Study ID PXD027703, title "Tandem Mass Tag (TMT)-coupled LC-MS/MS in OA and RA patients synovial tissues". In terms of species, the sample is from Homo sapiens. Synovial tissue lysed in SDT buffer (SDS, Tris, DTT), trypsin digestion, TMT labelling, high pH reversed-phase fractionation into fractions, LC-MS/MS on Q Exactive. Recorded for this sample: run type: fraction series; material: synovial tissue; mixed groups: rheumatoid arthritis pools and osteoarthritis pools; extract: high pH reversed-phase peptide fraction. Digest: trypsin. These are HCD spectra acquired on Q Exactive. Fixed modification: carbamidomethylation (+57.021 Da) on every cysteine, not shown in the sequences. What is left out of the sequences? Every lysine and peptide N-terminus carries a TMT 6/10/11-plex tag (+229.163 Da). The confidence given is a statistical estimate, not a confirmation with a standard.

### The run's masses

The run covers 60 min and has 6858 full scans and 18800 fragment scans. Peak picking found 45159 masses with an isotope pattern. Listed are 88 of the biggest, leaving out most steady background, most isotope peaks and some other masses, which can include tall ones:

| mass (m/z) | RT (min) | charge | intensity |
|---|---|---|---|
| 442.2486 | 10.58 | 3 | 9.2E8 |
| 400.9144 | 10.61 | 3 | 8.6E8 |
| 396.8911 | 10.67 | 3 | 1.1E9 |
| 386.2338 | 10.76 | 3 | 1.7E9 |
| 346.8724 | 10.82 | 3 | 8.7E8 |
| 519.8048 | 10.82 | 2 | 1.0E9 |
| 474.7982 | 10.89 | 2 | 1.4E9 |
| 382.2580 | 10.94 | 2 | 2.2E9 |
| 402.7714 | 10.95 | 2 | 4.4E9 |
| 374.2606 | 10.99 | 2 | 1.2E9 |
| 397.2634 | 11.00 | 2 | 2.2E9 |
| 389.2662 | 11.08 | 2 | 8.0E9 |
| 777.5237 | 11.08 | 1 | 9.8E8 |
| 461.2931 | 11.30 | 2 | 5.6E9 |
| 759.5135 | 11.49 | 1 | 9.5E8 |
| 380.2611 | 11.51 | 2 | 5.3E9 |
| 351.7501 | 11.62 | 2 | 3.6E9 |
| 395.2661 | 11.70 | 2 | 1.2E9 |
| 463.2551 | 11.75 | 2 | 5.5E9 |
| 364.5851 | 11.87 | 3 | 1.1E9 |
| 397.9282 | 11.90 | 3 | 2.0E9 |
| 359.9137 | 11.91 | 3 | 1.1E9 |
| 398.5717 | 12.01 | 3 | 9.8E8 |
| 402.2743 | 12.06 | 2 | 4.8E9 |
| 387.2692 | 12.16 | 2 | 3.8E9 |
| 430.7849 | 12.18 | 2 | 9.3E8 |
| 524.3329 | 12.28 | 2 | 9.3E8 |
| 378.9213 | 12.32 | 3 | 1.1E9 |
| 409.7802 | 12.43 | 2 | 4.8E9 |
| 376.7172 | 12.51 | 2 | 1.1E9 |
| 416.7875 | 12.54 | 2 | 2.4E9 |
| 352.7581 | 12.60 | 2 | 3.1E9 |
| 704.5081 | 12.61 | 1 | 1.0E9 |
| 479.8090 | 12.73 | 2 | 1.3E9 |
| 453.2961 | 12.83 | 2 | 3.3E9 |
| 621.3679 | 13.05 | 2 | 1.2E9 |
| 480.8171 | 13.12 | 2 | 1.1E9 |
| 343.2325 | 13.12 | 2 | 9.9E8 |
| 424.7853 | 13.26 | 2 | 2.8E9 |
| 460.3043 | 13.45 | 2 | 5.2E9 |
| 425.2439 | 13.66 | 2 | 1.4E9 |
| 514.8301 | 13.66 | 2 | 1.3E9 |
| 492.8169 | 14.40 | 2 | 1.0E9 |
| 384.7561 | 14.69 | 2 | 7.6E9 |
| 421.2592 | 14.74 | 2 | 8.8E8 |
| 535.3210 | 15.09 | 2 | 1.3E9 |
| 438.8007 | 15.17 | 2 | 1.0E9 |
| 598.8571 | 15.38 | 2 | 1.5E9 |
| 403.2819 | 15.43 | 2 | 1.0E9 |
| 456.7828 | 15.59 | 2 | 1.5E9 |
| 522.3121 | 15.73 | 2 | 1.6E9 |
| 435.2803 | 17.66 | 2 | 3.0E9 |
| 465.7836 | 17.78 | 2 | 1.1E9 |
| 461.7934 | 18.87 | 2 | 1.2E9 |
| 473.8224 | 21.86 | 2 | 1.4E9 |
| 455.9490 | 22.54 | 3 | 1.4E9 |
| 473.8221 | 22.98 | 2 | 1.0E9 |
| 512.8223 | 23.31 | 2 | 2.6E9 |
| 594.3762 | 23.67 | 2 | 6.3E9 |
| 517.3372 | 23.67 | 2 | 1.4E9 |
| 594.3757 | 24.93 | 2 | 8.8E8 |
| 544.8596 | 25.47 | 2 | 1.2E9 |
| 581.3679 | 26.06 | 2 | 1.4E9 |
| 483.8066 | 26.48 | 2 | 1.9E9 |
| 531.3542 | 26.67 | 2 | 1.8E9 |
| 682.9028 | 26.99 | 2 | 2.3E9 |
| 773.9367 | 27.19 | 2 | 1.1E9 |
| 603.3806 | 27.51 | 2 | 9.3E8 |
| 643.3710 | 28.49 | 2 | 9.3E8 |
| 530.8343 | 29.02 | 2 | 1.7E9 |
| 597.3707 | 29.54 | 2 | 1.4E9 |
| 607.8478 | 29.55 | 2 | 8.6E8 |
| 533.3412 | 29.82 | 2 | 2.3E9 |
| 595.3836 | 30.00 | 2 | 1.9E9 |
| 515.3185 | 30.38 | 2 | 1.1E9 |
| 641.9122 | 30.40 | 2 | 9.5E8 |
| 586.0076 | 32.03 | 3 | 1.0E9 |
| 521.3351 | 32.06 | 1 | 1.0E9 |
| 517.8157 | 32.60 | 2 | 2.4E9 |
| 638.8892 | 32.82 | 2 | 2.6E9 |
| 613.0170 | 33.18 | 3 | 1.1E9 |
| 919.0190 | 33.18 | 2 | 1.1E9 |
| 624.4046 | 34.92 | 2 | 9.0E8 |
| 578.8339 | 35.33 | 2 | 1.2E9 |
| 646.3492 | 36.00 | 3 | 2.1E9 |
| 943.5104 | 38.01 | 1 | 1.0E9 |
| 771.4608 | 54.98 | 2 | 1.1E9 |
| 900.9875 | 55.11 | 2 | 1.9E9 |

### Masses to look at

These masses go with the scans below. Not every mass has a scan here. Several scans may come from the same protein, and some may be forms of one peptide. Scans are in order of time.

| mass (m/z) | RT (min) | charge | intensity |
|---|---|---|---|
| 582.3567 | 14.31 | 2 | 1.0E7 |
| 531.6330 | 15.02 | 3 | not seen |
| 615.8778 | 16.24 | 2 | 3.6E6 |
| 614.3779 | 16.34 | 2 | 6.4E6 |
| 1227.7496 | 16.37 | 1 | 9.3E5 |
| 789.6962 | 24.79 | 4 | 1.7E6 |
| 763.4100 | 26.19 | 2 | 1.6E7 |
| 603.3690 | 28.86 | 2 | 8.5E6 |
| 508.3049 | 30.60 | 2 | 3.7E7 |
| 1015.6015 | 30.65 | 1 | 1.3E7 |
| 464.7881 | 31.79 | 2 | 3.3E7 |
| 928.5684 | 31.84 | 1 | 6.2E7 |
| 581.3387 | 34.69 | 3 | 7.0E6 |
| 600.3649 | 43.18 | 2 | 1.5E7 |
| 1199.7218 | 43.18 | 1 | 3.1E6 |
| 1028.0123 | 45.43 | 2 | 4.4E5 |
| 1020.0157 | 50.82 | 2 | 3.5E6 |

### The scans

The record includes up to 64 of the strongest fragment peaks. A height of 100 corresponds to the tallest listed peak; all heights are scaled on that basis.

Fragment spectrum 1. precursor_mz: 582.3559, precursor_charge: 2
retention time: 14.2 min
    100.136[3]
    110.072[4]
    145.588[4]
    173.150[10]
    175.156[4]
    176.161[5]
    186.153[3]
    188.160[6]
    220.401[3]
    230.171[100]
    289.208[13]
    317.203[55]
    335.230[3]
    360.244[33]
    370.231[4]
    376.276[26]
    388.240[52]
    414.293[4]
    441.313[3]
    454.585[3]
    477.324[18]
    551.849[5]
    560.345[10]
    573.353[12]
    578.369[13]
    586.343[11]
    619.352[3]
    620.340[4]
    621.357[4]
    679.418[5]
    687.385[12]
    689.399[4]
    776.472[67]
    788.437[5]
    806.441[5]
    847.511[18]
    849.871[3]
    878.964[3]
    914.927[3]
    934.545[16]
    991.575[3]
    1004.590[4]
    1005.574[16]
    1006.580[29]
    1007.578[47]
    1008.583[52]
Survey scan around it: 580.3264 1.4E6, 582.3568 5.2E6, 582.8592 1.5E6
Matched peaks: tag ion = 230.171 | a1 = 289.208 | b1 = 317.203 | a2 = 360.244 | b2-H2O = 370.231 | y1 = 376.276 | b2 = 388.240 | y2 = 477.324 | prec-H2O^2 = 573.353 | y3 = 578.369 | b4 = 586.343 | y4 = 679.418 | b5 = 687.385 | y5 = 776.472 | b6 = 788.437 | y6 = 847.511
Putative IDs: {"SAPTTTK": "99%"}

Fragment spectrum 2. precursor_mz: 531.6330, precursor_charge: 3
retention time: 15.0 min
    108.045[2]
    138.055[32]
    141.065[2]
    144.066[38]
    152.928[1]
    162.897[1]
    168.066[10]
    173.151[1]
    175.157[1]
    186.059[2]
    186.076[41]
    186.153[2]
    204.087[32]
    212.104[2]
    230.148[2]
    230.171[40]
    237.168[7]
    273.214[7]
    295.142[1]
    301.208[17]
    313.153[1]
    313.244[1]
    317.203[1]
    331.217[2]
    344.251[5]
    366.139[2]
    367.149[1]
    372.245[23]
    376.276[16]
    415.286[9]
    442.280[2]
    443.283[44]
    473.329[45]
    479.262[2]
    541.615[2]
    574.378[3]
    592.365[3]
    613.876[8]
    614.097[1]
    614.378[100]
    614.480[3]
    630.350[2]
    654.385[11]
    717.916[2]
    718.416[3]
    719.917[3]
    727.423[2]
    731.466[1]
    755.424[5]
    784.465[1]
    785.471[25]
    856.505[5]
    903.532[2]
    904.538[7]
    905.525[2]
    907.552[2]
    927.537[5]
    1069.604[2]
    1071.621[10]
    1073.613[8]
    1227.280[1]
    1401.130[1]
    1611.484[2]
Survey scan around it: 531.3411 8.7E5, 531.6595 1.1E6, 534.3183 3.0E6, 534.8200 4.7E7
Matched peaks: HexNAc fragment oxonium = 138.055 | HexNAc fragment oxonium = 144.066 | HexNAc-2H2O oxonium = 168.066 | HexNAc-H2O oxonium = 186.076 | HexNAc oxonium = 204.087 | int(PN) = 212.104 | tag ion = 230.171 | y2^2 = 237.168 | a1 = 273.214 | int(PNT-H2O) = 295.142 | b1 = 301.208 | int(PNT) = 313.153 | a2 = 344.251 | HexHexNAc oxonium = 366.139 | b2 = 372.245 | y1 = 376.276 | a3 = 415.286 | b3 = 443.283 | y2 = 473.329 | y3 = 574.378 | Y0^2 = 614.378 | b5 = 654.385 | b6 = 755.424 | y5 = 785.471 | y6 = 856.505
Putative IDs: {"AAAPNT[Glycan:O-HexNAc1Hex1]PK": "90%"}

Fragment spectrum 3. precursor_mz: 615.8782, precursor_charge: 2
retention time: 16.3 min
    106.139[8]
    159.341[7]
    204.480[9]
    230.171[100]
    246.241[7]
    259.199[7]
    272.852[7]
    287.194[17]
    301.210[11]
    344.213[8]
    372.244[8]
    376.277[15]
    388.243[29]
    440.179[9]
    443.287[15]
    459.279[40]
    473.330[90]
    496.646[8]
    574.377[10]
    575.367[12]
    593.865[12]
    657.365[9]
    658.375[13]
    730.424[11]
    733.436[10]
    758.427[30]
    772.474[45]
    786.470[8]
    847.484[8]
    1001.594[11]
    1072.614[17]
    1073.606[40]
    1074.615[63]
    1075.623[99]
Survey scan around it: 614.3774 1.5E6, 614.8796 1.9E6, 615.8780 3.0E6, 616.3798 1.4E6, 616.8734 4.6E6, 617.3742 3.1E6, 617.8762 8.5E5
Matched peaks: tag ion = 230.171 | a1 = 259.199 | b1 = 287.194 | y1 = 376.277 | b2 = 388.243 | b3 = 459.279 | y2 = 473.330 | y3 = 574.377 | b6 = 758.427 | y5 = 772.474
Putative IDs: {"GTAPTTPK": "99%"}

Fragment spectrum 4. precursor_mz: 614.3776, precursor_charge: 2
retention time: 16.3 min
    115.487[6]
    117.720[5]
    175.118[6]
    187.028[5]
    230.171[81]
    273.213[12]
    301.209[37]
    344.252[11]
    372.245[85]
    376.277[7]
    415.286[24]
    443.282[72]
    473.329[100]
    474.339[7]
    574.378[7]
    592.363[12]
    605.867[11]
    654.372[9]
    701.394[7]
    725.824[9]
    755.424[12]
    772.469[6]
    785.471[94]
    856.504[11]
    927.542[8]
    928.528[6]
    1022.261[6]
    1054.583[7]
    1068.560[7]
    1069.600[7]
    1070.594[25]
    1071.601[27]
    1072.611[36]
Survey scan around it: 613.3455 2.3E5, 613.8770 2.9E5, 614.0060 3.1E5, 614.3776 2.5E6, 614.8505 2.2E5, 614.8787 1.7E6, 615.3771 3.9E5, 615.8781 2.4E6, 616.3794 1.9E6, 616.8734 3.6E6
Matched peaks: tag ion = 230.171 | a1 = 273.213 | b1 = 301.209 | a2 = 344.252 | b2 = 372.245 | y1 = 376.277 | a3 = 415.286 | b3 = 443.282 | y2 = 473.329 | y3 = 574.378 | prec-NH3^2 = 605.867 | b5 = 654.372 | b6 = 755.424 | y5 = 785.471 | y6 = 856.504 | y7 = 927.542
Putative IDs: {"AAAPNTPK": "99%"}

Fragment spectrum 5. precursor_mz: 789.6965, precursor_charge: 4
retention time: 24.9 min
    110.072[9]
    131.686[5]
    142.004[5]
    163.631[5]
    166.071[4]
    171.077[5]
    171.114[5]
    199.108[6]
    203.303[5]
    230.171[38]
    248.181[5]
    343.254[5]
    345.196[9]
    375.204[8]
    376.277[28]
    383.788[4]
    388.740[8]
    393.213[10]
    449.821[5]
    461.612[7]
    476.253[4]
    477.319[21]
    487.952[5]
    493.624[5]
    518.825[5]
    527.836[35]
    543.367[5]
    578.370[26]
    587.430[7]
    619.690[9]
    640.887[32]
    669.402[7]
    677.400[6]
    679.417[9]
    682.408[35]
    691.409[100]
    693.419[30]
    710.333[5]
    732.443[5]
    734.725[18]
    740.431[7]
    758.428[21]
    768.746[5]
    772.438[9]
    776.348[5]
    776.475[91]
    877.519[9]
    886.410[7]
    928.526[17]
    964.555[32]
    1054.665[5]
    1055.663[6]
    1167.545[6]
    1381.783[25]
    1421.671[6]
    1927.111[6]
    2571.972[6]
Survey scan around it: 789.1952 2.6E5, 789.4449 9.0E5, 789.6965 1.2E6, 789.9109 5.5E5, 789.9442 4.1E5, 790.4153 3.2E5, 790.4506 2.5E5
Matched peaks: int(PT-CO) = 171.114 | int(PT) = 199.108 | tag ion = 230.171 | y1 = 376.277 | y5^2 = 388.740 | int(TPPP) = 393.213 | y2 = 477.319 | b6-H2O^2 = 518.825 | b6^2 = 527.836 | y3 = 578.370 | b1 = 587.430 | b8^2 = 640.887 | y4 = 679.417 | b9-H2O^2 = 682.408 | b9^2 = 691.409 | y5 = 776.475 | y6 = 877.519 | y7 = 964.555 | b6 = 1054.665 | b6+i = 1055.663
Putative IDs: {"KPAPTTPETPPPTTSEVSTPTTTK as its M+2 isotope": "90%"}

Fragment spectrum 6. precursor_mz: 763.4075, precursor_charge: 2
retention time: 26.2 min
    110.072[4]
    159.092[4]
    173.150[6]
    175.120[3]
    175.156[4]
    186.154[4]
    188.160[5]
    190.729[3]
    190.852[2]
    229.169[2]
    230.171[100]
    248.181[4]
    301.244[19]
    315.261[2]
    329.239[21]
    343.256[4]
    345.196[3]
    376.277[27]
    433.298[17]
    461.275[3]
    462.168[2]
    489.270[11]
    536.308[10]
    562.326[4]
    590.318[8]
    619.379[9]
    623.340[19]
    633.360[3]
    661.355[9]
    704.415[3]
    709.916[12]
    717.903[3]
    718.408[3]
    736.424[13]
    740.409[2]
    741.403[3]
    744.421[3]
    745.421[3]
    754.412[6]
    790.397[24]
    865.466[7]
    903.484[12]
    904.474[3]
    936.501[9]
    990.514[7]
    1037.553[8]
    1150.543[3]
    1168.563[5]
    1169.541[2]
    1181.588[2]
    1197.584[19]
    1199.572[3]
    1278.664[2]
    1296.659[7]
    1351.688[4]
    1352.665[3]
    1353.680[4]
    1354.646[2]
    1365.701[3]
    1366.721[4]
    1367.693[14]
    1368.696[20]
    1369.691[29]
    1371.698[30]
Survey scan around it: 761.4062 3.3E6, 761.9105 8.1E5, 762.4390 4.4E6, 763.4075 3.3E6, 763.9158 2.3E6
Matched peaks: tag ion = 230.171 | a1 = 301.244 | b1 = 329.239 | y1 = 376.277 | a2 = 461.275 | int(CTAE) = 462.168 | b2 = 489.270 | y2 = 536.308 | a3 = 562.326 | b3 = 590.318 | y3 = 623.340 | a4 = 633.360 | b4 = 661.355 | y4-H2O = 718.408 | y4 = 736.424 | prec-H2O^2 = 754.412 | b5 = 790.397 | y5 = 865.466 | b6 = 903.484 | y6 = 936.501 | b7 = 990.514 | y7 = 1037.553 | b8 = 1150.543 | y8 = 1197.584
Putative IDs: {"VCTAELSCK": "90%"}

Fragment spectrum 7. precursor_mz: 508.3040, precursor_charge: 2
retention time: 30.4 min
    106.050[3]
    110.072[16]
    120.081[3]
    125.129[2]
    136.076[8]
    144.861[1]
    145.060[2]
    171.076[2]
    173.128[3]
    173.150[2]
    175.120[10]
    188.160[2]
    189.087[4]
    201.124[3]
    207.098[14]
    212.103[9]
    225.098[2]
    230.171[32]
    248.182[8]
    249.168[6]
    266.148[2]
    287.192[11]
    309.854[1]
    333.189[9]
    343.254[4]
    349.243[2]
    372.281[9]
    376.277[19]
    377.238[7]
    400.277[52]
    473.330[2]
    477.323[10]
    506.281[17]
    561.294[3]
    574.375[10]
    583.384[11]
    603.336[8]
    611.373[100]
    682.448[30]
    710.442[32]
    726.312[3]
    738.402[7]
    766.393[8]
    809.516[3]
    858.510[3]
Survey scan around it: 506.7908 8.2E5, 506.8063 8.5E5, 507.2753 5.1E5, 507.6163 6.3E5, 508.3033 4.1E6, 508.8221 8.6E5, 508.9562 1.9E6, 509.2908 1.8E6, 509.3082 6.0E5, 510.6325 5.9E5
Matched peaks: y1 = 106.050 | int(VT-CO) = 173.128 | y2-H2O = 189.087 | int(VT) = 201.124 | y2 = 207.098 | int(PN) = 212.103 | tag ion = 230.171 | b1 = 287.192 | a2 = 372.281 | b2 = 400.277 | b4 = 611.373 | a5 = 682.448 | b5 = 710.442 | b6 = 809.516
Putative IDs: {"GLPNVVTS": "99%"}

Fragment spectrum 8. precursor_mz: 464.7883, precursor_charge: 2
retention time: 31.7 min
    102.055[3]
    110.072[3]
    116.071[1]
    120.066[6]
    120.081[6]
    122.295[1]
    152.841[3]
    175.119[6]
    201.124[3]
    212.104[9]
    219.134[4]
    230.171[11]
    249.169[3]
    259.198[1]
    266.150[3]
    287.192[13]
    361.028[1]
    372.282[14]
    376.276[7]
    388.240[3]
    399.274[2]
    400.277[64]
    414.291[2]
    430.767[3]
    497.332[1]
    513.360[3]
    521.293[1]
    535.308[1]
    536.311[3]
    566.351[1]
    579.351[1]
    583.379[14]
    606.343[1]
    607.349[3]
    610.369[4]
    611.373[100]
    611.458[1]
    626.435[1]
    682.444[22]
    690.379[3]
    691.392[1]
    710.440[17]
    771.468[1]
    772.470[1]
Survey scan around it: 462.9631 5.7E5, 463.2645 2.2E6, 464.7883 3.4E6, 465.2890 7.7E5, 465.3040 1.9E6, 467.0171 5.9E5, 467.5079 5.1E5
Against scan 7, the neutral mass is about 87.03 Da lighter. The peaks in common include scan 7's b1, b2, b4 and b5. Shifted by that mass: scan 7's y2 to 120.066 (y1 here).
Matched peaks: y1-H2O = 102.055 | y1 = 120.066 | y2-H2O = 201.124 | int(PN) = 212.104 | y2 = 219.134 | tag ion = 230.171 | a1 = 259.198 | b1 = 287.192 | a2 = 372.282 | b2 = 400.277 | b3 = 497.332 | a4 = 583.379 | b4 = 611.373 | a5 = 682.444 | b5 = 710.440
Putative IDs: {"GLPNVVT": "98%"}

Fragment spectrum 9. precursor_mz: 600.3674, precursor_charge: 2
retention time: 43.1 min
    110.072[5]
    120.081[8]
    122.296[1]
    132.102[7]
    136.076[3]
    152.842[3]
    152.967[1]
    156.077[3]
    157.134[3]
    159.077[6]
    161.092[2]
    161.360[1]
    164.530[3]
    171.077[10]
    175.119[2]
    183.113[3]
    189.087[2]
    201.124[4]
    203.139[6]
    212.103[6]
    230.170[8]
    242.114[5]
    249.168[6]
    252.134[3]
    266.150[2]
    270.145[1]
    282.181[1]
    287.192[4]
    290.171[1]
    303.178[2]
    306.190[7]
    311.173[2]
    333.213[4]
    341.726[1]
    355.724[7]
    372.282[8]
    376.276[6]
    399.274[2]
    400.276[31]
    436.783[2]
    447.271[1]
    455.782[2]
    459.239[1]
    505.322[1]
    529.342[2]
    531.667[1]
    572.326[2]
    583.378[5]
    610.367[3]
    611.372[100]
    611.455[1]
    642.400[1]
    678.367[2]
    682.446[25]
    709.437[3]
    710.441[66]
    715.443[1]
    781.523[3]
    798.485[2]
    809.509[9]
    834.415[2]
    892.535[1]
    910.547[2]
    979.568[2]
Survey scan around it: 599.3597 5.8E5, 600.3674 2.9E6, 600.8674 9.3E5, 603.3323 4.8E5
Against scan 7, the neutral mass is about 184.13 Da heavier. Recurring here: that scan's b1, b2, b4, b5 and b6. Shifted by that mass: scan 7's y1 to 290.171 (y3 here).
Matched peaks: y1 = 132.102 | int(SA) = 159.077 | int(TS-CO) = 161.092 | int(TS-H2O) = 171.077 | int(VT-H2O) = 183.113 | int(TS) = 189.087 | int(VT) = 201.124 | y2 = 203.139 | int(PN) = 212.103 | tag ion = 230.170 | b1 = 287.192 | y3 = 290.171 | int(PNV) = 311.173 | a2 = 372.282 | b2 = 400.276 | a4 = 583.378 | b4 = 611.372 | a5 = 682.446 | b5 = 710.441 | b6 = 809.509
Putative IDs: {"GLPNVVTSAI": "99%"}

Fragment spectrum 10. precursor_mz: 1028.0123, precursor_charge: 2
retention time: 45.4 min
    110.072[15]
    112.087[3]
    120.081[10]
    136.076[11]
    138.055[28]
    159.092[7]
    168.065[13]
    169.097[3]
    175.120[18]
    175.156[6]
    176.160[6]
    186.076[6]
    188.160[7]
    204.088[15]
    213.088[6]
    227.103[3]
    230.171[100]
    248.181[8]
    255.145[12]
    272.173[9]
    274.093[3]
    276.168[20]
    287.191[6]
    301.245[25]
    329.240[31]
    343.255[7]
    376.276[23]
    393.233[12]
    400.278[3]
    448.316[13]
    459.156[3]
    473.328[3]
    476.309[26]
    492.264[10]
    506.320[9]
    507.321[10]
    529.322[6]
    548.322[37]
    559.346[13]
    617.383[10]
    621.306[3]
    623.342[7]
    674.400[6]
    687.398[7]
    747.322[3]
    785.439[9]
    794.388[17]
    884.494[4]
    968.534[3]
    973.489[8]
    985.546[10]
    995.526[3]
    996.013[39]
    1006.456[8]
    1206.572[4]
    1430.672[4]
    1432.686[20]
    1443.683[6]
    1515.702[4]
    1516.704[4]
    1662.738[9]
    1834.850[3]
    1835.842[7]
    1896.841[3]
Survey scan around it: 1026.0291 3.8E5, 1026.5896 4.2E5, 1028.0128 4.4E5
Matched peaks: immonium R-NH3 = 112.087 | immonium F = 120.081 | immonium Y = 136.076 | y1 = 175.120 | tag ion = 230.171 | y2-NH3 = 255.145 | y2 = 272.173 | a1 = 301.245 | b1 = 329.240 | a2 = 448.316 | int(PDMD) = 459.156 | b2 = 476.309 | y4 = 548.322 | b3-CH4SO = 559.346 | b3 = 623.342 | b5-CH4SO = 785.439 | y6 = 794.388 | prec-CH4SO^2 = 996.013 | y10 = 1206.572 | y12 = 1432.686
Putative IDs: {"VFM[Oxidation]PEVTPDMDYLPR": "99%"}

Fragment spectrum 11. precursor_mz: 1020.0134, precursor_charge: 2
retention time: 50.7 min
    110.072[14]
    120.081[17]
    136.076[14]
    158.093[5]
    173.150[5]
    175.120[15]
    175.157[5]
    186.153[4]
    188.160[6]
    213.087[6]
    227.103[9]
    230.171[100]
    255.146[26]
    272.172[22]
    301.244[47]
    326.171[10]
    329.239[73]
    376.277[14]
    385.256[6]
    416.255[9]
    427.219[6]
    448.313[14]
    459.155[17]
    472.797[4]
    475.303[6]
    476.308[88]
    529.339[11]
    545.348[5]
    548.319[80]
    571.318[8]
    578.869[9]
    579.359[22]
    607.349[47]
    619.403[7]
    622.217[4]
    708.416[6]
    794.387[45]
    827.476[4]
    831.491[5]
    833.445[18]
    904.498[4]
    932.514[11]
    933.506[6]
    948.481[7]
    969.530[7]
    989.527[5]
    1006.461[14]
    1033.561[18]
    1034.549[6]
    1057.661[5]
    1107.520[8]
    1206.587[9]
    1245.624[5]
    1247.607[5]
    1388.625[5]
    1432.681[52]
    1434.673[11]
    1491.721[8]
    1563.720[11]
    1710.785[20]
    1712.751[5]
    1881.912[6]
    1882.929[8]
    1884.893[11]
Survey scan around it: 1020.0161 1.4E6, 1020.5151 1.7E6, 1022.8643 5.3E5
Compared with scan 10, this peptide measures about 16.00 Da lighter. The peaks in common include that scan's b1, b2, y1, y2, y4, y6, y10 and y12. Shifted by that mass: that scan's b3 to 607.349.
Matched peaks: immonium F = 120.081 | immonium Y = 136.076 | y1-NH3 = 158.093 | y1 = 175.120 | int(PD) = 213.087 | int(PE) = 227.103 | tag ion = 230.171 | y2-NH3 = 255.146 | y2 = 272.172 | a1 = 301.244 | int(PEV) = 326.171 | b1 = 329.239 | y3 = 385.256 | int(PEVT) = 427.219 | a2 = 448.313 | int(PDMD) = 459.155 | b2 = 476.308 | y4 = 548.319 | a3 = 579.359 | b3 = 607.349 | int(PDMDY) = 622.217 | y6 = 794.387 | b5 = 833.445 | b6 = 932.514 | y8 = 1006.461 | b7 = 1033.561 | y9 = 1107.520 | y10 = 1206.587 | y12 = 1432.681 | b11 = 1491.721 | y13 = 1563.720 | y14 = 1710.785
Putative IDs: {"VFMPEVTPDMDYLPR": "99%"}

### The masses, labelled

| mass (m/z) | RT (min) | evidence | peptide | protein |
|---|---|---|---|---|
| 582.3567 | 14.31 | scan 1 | SAPTTTK | PRG4 |
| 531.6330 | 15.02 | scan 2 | AAAPNT[Glycan:O-HexNAc1Hex1]PK | PRG4 |
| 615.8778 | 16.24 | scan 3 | GTAPTTPK | PRG4 |
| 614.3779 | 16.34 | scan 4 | AAAPNTPK | PRG4 |
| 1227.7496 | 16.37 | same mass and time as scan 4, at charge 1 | AAAPNTPK | PRG4 |
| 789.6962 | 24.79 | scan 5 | KPAPTTPETPPPTTSEVSTPTTTK as its M+2 isotope | PRG4 |
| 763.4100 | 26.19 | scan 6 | VCTAELSCK | PRG4 |
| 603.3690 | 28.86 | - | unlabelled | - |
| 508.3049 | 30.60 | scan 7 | GLPNVVTS | PRG4 |
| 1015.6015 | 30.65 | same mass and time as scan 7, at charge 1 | GLPNVVTS | PRG4 |
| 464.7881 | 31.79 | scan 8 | GLPNVVT | PRG4 |
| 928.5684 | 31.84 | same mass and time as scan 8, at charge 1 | GLPNVVT | PRG4 |
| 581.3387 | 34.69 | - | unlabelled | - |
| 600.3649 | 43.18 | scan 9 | GLPNVVTSAI | PRG4 |
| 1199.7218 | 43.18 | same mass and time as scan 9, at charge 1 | GLPNVVTSAI | PRG4 |
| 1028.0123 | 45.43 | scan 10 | VFM[Oxidation]PEVTPDMDYLPR | PRG4 |
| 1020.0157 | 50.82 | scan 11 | VFMPEVTPDMDYLPR | PRG4 |

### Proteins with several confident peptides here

- Scans 1, 2, 3, 4, 5, 6, 7, 8, 9, 10 and 11: 9 peptides of Proteoglycan 4 (PRG4, Q92954). These scans cover residues 63-71, 529-535, 671-678, 756-763, 841-864, 1113-1127 and 1345-1354 of its 1404 residues.